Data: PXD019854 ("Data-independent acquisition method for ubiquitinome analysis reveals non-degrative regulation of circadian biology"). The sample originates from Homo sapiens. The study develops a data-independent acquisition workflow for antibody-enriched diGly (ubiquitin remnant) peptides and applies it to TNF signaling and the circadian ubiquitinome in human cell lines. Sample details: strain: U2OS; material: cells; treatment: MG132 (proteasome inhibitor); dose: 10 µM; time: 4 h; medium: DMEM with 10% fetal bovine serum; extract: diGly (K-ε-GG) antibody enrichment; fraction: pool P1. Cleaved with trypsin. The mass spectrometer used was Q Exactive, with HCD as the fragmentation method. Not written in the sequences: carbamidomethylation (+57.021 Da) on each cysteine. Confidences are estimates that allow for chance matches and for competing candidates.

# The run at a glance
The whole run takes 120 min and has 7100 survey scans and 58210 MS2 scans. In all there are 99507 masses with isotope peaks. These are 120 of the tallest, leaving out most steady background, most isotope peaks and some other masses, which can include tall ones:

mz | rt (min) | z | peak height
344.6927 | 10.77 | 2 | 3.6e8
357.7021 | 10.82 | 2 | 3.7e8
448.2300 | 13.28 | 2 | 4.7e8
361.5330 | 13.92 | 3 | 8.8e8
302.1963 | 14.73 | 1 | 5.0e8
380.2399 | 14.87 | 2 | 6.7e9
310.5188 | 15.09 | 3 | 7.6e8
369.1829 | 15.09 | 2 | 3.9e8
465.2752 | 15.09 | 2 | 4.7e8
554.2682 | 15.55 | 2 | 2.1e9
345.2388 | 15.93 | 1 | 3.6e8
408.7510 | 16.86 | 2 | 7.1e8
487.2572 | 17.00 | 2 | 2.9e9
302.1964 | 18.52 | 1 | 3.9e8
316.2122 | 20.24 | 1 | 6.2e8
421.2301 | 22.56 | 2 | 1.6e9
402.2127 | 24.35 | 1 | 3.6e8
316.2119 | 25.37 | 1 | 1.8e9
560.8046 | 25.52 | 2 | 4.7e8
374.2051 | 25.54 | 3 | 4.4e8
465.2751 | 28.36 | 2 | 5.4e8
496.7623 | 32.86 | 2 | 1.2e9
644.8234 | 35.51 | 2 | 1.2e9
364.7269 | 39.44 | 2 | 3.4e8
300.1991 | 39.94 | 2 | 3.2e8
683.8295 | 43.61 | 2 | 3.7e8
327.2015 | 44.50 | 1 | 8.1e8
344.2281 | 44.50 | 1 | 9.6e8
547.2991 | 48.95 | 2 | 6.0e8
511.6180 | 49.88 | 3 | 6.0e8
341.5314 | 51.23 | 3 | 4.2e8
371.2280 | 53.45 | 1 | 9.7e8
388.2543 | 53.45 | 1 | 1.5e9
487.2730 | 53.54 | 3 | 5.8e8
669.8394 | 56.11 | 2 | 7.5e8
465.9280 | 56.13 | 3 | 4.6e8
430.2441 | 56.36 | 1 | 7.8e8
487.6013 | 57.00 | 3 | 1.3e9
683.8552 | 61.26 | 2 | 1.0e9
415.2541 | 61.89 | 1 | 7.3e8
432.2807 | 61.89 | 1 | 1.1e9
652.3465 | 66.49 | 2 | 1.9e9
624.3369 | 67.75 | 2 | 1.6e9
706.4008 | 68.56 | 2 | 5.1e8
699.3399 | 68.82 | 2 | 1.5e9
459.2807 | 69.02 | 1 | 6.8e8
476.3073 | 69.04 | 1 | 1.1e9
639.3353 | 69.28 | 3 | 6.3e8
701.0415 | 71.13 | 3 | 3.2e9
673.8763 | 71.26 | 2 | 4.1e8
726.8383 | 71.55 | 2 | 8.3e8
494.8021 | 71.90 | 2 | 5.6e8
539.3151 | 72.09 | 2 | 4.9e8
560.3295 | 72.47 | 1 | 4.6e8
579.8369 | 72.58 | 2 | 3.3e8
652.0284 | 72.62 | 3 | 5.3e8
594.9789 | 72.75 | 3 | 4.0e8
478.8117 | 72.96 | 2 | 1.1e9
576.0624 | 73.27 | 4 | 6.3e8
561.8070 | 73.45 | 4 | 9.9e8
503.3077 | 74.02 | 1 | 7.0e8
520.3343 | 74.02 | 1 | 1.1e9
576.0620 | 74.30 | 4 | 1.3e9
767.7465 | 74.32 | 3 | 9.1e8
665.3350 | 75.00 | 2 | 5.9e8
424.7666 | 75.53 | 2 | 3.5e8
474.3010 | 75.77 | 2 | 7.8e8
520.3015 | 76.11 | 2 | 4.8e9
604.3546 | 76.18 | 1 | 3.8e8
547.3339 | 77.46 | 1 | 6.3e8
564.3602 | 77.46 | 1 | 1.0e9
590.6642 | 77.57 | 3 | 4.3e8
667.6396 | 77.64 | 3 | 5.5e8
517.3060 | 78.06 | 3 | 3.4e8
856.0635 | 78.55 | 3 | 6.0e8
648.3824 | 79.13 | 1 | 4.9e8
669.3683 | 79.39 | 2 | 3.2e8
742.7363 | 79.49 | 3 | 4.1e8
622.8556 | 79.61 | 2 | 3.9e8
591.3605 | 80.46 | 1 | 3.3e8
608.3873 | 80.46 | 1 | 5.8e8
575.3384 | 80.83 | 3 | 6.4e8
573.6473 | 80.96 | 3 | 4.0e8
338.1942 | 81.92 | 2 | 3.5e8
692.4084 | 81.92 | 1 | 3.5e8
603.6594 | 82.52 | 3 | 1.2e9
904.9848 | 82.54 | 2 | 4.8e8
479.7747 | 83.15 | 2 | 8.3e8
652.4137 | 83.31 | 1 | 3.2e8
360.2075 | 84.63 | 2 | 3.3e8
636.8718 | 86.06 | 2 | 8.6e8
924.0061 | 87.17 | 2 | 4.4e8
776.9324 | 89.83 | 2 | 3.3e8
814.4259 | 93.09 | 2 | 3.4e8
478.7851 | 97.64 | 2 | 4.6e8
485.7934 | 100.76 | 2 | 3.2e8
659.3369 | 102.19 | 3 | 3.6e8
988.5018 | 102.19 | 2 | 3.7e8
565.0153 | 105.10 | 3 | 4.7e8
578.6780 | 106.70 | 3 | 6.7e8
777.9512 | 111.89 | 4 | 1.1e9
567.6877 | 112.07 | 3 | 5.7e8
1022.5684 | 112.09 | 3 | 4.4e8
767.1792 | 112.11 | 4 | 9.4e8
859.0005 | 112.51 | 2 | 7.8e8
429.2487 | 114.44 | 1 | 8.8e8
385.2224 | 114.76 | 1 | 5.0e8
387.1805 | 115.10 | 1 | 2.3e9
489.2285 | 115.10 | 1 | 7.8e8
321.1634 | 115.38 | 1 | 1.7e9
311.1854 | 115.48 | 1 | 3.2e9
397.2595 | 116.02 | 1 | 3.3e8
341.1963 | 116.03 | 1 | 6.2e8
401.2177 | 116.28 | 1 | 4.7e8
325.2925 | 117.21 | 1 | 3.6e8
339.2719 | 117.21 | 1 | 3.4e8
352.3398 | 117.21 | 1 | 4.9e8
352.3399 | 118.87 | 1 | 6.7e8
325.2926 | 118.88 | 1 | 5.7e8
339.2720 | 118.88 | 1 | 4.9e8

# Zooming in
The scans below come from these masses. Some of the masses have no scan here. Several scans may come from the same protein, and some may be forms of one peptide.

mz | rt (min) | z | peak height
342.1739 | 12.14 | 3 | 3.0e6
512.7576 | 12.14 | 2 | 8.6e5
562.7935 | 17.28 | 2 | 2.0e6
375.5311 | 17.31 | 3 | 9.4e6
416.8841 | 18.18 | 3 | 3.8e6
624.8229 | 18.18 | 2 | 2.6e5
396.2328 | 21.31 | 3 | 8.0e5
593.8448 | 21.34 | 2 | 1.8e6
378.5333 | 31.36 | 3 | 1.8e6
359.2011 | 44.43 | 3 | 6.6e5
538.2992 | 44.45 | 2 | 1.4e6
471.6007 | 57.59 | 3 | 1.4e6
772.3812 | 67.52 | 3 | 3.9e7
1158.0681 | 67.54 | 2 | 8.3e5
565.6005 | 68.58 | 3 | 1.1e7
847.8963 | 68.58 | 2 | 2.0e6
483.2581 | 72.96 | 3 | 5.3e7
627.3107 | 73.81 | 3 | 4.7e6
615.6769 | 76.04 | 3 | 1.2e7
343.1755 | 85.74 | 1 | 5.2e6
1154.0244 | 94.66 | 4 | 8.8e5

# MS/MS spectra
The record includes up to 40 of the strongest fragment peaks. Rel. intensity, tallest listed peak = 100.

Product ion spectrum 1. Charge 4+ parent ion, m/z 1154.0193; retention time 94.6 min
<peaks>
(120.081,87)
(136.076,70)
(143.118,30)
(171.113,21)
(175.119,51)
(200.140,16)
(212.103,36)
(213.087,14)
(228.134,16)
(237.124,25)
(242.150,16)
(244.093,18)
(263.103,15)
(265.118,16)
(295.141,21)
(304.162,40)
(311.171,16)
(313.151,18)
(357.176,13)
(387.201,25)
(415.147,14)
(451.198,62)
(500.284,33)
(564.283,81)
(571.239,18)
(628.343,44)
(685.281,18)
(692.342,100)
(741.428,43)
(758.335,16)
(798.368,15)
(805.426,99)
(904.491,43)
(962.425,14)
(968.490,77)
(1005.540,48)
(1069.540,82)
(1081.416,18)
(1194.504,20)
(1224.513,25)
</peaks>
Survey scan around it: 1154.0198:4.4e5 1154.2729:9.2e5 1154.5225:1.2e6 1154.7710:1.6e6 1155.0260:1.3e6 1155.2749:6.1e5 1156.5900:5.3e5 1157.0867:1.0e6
Sequence: GLFDEEM[Oxidation]NEILTDPSDDTK[GG]GFFDPNTEENLTYLQLM[Oxidation]ER (very likely)
Identified fragments: 120.081 imm(F), 136.076 imm(Y), 143.118 a2, 171.113 b2, 175.119 y1, 200.140 internal-NL-CO, 212.103 internal-PN, 213.087 internal-DP, 228.134 internal-NL, 237.124 internal-TY-CO, 242.150 internal-LQ, 244.093 internal-NE, 263.103 internal-FD, 265.118 internal-TY, 295.141 internal-PNT-H2O, 304.162 y2, 313.151 internal-PNT, 357.176 internal-NEI, 387.201 y3-CH4SO, 415.147 internal-DPSD, 451.198 y3, 500.284 y4-CH4SO, 564.283 y4, 571.239 internal-PNTEE, 628.343 y5-CH4SO, 685.281 internal-PNTEEN, 692.342 y5, 741.428 y6-CH4SO, 758.335 internal-PSDDTK[GG], 805.426 y6, 904.491 y7-CH4SO, 968.490 y7, 1005.540 y8-CH4SO, 1069.540 y8, 1081.416 b9, 1194.504 b10

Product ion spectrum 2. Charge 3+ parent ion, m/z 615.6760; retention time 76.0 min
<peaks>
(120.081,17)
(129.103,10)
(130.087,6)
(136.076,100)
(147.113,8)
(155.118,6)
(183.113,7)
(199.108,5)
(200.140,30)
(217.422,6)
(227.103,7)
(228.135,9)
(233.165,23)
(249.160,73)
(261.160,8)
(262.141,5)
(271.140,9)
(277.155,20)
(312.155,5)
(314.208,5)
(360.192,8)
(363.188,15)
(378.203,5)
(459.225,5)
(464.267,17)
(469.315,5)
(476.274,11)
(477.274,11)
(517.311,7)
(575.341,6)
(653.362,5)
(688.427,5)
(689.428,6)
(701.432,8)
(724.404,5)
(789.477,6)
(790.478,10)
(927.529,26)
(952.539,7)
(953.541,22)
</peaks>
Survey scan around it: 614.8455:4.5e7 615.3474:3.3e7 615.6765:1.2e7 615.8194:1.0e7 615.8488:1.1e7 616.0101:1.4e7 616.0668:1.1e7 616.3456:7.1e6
Sequence: FIESIQSIPEALK[GG]AGK (very likely)
Identified fragments: 120.081 imm(F), 129.103 y1-H2O, 130.087 y1-NH3, 147.113 y1, 233.165 a2, 261.160 b2, 459.225 b4-H2O, 464.267 y8²⁺, 517.311 y4, 653.362 internal-PEALK[GG], 701.432 y6, 724.404 internal-PEALK[GG]A, 927.529 y8
Probably mixed in: YLYTLVITDK, 2+, precursor 614.85. Ions: 262.141 y2, 277.155 b2, 363.188 y3, 476.274 y4, 575.341 y5, 688.427 y6, 789.477 y7, 952.539 y8

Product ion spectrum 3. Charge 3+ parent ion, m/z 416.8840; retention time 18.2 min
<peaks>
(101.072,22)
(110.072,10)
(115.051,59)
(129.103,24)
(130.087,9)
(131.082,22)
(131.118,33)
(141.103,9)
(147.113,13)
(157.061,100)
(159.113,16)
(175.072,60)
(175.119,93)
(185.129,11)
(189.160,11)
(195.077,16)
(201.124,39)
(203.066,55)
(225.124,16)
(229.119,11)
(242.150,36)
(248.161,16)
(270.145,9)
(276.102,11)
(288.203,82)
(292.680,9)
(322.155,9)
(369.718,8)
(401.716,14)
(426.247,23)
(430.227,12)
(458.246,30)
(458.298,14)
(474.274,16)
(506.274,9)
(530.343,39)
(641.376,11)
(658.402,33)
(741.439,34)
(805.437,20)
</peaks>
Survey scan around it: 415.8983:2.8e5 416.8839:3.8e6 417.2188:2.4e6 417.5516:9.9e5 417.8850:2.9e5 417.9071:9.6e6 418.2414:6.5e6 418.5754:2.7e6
Sequence: SDLQM[Oxidation]QK[GG]IR (near certain)
Identified fragments: 101.072 imm(Q), 175.072 a2, 175.119 y1, 203.066 b2, 288.203 y2, 530.343 y3, 641.376 y4-NH3, 658.402 y4, 741.439 y5-CH4SO, 805.437 y5

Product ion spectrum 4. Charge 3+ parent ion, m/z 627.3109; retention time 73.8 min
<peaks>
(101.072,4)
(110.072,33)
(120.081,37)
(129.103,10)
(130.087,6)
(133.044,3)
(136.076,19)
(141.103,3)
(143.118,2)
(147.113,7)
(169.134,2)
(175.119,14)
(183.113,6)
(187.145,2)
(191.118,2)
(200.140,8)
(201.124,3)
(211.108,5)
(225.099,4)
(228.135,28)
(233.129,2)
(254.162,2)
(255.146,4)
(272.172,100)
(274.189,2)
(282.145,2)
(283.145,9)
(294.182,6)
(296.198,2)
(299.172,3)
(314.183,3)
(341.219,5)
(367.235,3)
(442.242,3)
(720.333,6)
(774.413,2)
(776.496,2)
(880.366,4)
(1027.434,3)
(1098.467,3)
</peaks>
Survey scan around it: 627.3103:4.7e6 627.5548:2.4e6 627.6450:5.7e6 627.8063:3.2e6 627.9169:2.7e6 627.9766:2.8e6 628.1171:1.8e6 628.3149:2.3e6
Sequence: INLAQK[GG]AFCGFEDPR (near certain)
Identified fragments: 101.072 imm(Q), 120.081 imm(F), 133.044 imm(C(cam)), 175.119 y1, 200.140 a2, 211.108 b2-NH3, 228.135 b2, 254.162 y2-H2O, 255.146 y2-NH3, 272.172 y2, 299.172 internal-NLA, 314.183 internal-K[GG]A, 341.219 b3, 442.242 internal-AQK[GG], 720.333 y6, 880.366 y7, 1027.434 y8, 1098.467 y9

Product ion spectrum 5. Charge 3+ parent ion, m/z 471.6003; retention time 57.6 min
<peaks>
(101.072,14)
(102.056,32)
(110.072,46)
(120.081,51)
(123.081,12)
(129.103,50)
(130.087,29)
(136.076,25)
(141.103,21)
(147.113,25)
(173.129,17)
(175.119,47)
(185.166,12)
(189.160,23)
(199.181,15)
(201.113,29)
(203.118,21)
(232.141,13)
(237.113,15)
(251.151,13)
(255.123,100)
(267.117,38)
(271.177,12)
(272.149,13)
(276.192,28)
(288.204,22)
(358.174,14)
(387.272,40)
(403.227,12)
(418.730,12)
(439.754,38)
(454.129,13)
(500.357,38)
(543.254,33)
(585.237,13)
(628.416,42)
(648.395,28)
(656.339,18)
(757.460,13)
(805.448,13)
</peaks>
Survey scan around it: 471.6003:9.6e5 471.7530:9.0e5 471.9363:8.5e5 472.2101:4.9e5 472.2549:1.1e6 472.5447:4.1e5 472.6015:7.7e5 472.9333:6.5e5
Sequence: K[GG]DGQIEQLVLR (near certain)
Identified fragments: 101.072 imm(Q), 102.056 imm(E), 175.119 y1, 271.177 y2-NH3, 288.204 y2, 358.174 b2, 387.272 y3, 500.357 y4, 543.254 b4, 628.416 y5, 656.339 b5, 757.460 y6

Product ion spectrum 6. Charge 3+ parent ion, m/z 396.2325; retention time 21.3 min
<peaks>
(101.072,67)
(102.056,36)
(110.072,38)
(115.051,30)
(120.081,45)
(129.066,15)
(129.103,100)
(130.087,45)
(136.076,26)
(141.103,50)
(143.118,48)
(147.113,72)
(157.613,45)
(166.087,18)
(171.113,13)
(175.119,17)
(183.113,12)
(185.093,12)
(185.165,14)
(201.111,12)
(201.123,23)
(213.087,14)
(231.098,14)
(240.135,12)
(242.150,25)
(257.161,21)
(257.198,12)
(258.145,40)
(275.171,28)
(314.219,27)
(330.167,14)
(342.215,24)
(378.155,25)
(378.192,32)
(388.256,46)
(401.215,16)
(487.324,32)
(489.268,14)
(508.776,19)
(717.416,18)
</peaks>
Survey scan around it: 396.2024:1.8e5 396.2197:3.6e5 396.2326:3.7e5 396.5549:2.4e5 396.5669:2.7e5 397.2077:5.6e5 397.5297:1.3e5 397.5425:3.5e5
Sequence: K[GG]VQTEVLQK (near certain)
Identified fragments: 101.072 imm(Q), 102.056 imm(E), 129.103 y1-H2O, 130.087 y1-NH3, 147.113 y1, 257.161 y2-H2O, 258.145 y2-NH3, 275.171 y2, 314.219 a2, 330.167 internal-TEV, 342.215 b2, 388.256 y3, 487.324 y4, 717.416 y6

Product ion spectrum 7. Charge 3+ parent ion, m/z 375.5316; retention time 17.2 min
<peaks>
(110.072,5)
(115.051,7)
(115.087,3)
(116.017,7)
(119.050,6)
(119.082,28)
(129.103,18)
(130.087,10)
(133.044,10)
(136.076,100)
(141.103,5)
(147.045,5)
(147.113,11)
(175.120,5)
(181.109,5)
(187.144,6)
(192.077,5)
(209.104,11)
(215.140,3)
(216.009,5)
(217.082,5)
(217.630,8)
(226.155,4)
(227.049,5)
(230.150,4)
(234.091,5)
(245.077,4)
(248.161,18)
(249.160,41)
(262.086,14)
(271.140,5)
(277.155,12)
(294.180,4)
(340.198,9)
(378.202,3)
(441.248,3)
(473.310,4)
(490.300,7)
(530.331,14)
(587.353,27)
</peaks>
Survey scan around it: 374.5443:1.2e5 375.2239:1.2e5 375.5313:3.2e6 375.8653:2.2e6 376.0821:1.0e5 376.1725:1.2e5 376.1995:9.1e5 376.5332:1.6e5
Sequence: YLTCPK[GG]TK (near certain)
Identified fragments: 129.103 y1-H2O, 130.087 y1-NH3, 133.044 imm(C(cam)), 136.076 imm(Y), 147.113 y1, 187.144 internal-LT-CO, 215.140 internal-LT, 230.150 y2-H2O, 234.091 internal-TC-CO, 248.161 y2, 249.160 a2, 262.086 internal-TC, 277.155 b2, 294.180 y4²⁺, 340.198 internal-PK[GG], 378.202 b3, 441.248 internal-PK[GG]T, 490.300 y3, 587.353 y4

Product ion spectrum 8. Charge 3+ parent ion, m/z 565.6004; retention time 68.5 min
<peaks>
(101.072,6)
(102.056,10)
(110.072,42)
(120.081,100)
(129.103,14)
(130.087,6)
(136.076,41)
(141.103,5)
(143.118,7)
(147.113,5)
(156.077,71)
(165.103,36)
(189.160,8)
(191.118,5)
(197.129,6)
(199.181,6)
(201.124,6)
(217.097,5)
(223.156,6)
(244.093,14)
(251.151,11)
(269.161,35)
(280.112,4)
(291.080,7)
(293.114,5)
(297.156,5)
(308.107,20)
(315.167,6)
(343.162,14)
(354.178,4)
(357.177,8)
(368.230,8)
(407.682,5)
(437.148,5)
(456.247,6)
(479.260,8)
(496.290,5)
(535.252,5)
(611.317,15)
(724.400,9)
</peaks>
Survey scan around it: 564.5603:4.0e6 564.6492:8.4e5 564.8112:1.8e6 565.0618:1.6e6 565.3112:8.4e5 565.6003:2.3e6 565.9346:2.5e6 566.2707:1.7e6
Sequence: FCEK[GG]YELDQVLH (near certain)
Identified fragments: 101.072 imm(Q), 102.056 imm(E), 110.072 imm(H), 120.081 imm(F), 136.076 imm(Y), 156.077 y1, 244.093 internal-DQ, 251.151 y2-H2O, 269.161 y2, 280.112 a2, 293.114 internal-YE, 297.156 y5-H2O²⁺, 308.107 b2, 343.162 internal-DQV, 357.177 internal-LDQ, 368.230 y3, 437.148 b3, 456.247 internal-LDQV, 479.260 y4-NH3, 496.290 y4, 535.252 internal-EK[GG]Y, 611.317 y5, 724.400 y6

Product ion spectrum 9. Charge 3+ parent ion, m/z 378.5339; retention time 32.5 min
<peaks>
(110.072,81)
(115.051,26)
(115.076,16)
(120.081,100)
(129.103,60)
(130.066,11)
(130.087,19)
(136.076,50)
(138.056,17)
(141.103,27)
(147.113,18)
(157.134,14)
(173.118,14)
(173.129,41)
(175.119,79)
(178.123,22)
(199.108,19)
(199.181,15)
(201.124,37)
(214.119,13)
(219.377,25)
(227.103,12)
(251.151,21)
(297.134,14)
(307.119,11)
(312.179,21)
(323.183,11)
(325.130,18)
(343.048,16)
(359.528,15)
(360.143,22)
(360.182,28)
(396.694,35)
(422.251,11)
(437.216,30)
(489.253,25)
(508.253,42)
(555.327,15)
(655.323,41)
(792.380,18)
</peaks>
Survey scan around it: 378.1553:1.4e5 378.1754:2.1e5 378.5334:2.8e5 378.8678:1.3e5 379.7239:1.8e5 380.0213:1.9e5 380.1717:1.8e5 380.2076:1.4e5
Sequence: VK[GG]HFAFDR (near certain)
Identified fragments: 110.072 imm(H), 120.081 imm(F), 175.119 y1, 396.694 y6²⁺, 437.216 y3, 508.253 y4, 655.323 y5, 792.380 y6

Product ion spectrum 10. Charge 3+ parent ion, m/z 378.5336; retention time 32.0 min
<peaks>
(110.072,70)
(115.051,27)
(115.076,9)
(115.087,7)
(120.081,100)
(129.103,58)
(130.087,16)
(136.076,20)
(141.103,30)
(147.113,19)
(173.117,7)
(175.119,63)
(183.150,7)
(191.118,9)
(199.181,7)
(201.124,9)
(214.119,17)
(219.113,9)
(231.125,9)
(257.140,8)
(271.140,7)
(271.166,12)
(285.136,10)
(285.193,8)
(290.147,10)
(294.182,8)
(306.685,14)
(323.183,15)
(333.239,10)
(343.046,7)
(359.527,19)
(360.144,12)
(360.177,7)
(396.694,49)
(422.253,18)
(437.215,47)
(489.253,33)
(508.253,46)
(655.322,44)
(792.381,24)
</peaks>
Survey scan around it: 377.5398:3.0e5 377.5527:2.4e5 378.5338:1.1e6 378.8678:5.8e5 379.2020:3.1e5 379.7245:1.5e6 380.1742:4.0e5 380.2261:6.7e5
The same precursor as scan 9. Recurring here: that scan's y1, y3, y4, y5, y6 and y6²⁺.
Sequence: VK[GG]HFAFDR (near certain)
Identified fragments: 110.072 imm(H), 120.081 imm(F), 175.119 y1, 219.113 y3²⁺, 257.140 internal-HF-CO, 285.136 internal-HF, 290.147 y2, 396.694 y6²⁺, 437.215 y3, 508.253 y4, 655.322 y5, 792.381 y6

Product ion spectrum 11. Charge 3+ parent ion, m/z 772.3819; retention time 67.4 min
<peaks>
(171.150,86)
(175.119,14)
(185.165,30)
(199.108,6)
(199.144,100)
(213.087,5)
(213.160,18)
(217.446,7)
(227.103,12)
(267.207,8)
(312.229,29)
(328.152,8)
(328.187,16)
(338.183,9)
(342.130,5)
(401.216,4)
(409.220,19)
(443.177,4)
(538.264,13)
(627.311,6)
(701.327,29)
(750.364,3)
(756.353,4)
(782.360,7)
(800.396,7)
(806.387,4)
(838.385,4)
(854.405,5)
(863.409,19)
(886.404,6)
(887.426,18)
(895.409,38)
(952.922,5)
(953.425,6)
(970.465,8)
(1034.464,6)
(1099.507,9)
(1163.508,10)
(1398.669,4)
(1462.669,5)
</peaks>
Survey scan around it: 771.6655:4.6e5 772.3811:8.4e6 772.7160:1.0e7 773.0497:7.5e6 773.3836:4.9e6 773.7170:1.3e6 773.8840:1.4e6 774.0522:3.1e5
Sequence: VVIVDPETGK[GG]EM[Oxidation]SVYEAYR (near certain)
Identified fragments: 171.150 a2, 175.119 y1, 185.165 internal-VI-CO, 199.108 internal-PE-CO, 199.144 b2, 213.087 internal-DP, 213.160 internal-VI, 227.103 internal-PE, 312.229 b3, 328.152 internal-PET, 328.187 internal-IVD, 338.183 y2, 342.130 internal-DPE, 401.216 internal-TGK[GG], 409.220 y3, 443.177 internal-DPET, 538.264 y4, 627.311 internal-PETGK[GG], 701.327 y5, 750.364 y12-CH4SO²⁺, 756.353 internal-PETGK[GG]E, 782.360 y12²⁺, 800.396 y6, 863.409 y14-CH4SO²⁺, 886.404 y14-H2O²⁺, 887.426 y7, 895.409 y14²⁺, 952.922 y15²⁺, 953.425 y15²⁺+i, 970.465 y8-CH4SO, 1034.464 y8, 1099.507 y9-CH4SO, 1163.508 y9, 1398.669 y11-CH4SO, 1462.669 y11

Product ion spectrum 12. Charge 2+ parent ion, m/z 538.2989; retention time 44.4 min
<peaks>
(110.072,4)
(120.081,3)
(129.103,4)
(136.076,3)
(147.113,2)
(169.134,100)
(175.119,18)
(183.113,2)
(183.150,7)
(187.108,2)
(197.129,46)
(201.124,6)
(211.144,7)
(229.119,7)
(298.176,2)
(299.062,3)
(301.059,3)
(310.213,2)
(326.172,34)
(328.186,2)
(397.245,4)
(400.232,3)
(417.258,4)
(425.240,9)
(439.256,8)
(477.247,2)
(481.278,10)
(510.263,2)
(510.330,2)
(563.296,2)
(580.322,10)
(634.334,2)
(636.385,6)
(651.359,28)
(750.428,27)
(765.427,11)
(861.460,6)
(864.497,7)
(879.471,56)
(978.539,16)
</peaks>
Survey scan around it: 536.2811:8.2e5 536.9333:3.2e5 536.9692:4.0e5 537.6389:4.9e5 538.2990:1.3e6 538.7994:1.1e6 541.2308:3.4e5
Sequence: PVEVAYK[GG]R (near certain)
Identified fragments: 136.076 imm(Y), 169.134 a2, 175.119 y1, 197.129 b2, 201.124 internal-VE-CO, 229.119 internal-VE, 298.176 a3, 326.172 b3, 328.186 internal-VEV, 397.245 a4, 400.232 y2-NH3, 417.258 y2, 425.240 b4, 477.247 internal-AYK[GG], 563.296 y3-NH3, 580.322 y3, 634.334 y4-NH3, 651.359 y4, 750.428 y5, 861.460 y6-H2O, 879.471 y6, 978.539 y7

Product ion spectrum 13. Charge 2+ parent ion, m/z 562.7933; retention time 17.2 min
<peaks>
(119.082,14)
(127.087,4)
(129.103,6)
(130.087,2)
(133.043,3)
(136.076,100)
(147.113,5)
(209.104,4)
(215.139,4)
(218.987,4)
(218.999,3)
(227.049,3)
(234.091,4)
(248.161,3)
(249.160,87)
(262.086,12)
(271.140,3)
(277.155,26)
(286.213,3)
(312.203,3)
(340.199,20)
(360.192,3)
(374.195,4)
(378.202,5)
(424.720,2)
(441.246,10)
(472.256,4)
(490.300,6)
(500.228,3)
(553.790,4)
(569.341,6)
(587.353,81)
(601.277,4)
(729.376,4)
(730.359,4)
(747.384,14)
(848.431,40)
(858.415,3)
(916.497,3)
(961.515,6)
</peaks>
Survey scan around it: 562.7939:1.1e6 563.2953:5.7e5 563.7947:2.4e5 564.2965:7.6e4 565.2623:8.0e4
Same neutral mass as scan 7, at another charge and at about the same time. Recurring here: scan 7's b2, b3, y1, y2, y3 and y4.
Sequence: YLTCPK[GG]TK (near certain)
Identified fragments: 129.103 y1-H2O, 130.087 y1-NH3, 133.043 imm(C(cam)), 136.076 imm(Y), 147.113 y1, 215.139 internal-LT, 234.091 internal-TC-CO, 248.161 y2, 249.160 a2, 262.086 internal-TC, 277.155 b2, 312.203 internal-PK[GG]-CO, 340.199 internal-PK[GG], 360.192 b3-H2O, 374.195 y5²⁺, 378.202 b3, 424.720 y6²⁺, 441.246 internal-PK[GG]T, 472.256 y7-H2O²⁺, 490.300 y3, 500.228 internal-CPK[GG], 553.790 precursor-H2O²⁺, 569.341 y4-H2O, 587.353 y4, 601.277 internal-TCPK[GG], 729.376 y5-H2O, 730.359 y5-NH3, 747.384 y5, 848.431 y6, 961.515 y7

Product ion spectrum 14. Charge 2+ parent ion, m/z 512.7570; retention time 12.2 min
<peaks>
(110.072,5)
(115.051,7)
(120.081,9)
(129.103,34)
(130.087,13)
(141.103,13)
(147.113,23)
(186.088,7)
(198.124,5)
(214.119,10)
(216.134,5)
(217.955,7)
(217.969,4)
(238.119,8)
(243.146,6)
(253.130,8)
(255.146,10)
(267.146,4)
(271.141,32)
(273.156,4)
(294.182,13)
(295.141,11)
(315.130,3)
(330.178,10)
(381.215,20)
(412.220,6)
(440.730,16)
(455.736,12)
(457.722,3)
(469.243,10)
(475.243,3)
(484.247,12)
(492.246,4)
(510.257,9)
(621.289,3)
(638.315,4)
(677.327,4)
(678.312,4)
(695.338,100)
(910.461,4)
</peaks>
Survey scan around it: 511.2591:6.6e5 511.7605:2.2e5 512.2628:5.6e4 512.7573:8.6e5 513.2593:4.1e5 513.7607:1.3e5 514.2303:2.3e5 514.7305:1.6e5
Sequence: SK[GG]GQESFK (near certain)
Identified fragments: 120.081 imm(F), 129.103 y1-H2O, 130.087 y1-NH3, 147.113 y1, 186.088 internal-GQ, 294.182 y2, 315.130 internal-GQE, 330.178 b2, 381.215 y3, 469.243 y7²⁺, 492.246 y4-H2O, 510.257 y4, 621.289 y5-NH3, 638.315 y5, 677.327 y6-H2O, 678.312 y6-NH3, 695.338 y6

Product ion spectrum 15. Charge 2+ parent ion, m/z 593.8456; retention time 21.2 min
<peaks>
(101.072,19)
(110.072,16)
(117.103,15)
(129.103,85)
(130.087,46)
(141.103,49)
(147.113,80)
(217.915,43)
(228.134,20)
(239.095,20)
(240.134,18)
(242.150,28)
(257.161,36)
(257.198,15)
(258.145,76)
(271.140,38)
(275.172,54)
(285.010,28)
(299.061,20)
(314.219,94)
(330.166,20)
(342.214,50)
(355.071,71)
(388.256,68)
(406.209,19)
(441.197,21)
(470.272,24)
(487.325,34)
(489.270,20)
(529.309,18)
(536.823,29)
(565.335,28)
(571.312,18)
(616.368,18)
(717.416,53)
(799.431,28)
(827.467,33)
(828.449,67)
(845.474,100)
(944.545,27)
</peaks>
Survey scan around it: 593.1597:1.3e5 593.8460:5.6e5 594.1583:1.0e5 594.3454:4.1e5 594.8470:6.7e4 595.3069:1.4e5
Same neutral mass as scan 6, at another charge and at about the same time. Recurring here: scan 6's b2, y1, y2, y3, y4 and y6.
Sequence: K[GG]VQTEVLQK (near certain)
Identified fragments: 101.072 imm(Q), 129.103 y1-H2O, 130.087 y1-NH3, 147.113 y1, 228.134 internal-VQ, 242.150 internal-LQ, 257.161 y2-H2O, 258.145 y2-NH3, 275.172 y2, 314.219 a2, 330.166 internal-TEV, 342.214 b2, 388.256 y3, 470.272 b3, 487.325 y4, 616.368 y5, 717.416 y6, 799.431 b6, 827.467 y7-H2O, 828.449 y7-NH3, 845.474 y7, 944.545 y8

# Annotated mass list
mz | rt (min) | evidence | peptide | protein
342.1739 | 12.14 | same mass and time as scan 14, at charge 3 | SK[GG]GQESFK | NPM1
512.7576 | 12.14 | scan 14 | SK[GG]GQESFK | NPM1
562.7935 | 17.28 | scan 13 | YLTCPK[GG]TK | PLEC
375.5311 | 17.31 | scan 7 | YLTCPK[GG]TK | PLEC
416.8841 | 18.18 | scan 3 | SDLQM[Oxidation]QK[GG]IR | EBNA1BP2
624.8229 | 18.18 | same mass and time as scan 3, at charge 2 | SDLQM[Oxidation]QK[GG]IR | EBNA1BP2
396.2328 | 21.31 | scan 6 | K[GG]VQTEVLQK | EBNA1BP2
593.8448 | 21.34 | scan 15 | K[GG]VQTEVLQK | EBNA1BP2
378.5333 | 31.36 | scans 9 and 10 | VK[GG]HFAFDR | RHBDF2
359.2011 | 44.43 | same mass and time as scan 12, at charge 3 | PVEVAYK[GG]R | PLEC
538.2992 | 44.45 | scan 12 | PVEVAYK[GG]R | PLEC
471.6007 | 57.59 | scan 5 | K[GG]DGQIEQLVLR | RHBDF2
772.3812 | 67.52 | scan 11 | VVIVDPETGK[GG]EM[Oxidation]SVYEAYR | PLEC
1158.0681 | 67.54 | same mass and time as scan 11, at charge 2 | VVIVDPETGK[GG]EM[Oxidation]SVYEAYR | PLEC
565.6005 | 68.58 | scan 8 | FCEK[GG]YELDQVLH | RHBDF2
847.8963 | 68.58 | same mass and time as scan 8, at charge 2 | FCEK[GG]YELDQVLH | RHBDF2
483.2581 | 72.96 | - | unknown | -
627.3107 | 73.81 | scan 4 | INLAQK[GG]AFCGFEDPR | PLEC
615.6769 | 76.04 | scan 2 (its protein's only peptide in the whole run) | FIESIQSIPEALK[GG]AGK | RMND1 (rests on one peptide)
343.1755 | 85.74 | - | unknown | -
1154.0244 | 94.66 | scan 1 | GLFDEEM[Oxidation]NEILTDPSDDTK[GG]GFFDPNTEENLTYLQLM[Oxidation]ER | PLEC

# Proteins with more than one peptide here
- Scans 1, 4, 7, 11, 12 and 13: 5 peptides of Plectin (PLEC, Q15149). These scans cover residues 4199-4244, 4278-4296, 4486-4500 and 4571-4578 of its 4684 residues.
- Scans 3, 6 and 15: 2 peptides of Probable rRNA-processing protein EBP2 (EBNA1BP2, Q99848). These scans cover residues 143-151 and 179-187 of its 306 residues.
- Scans 5, 8, 9 and 10: 3 peptides of Inactive rhomboid protein 2 (RHBDF2, Q6PJF5). These scans cover residues 357-364, 479-489 and 845-856 of its 856 residues.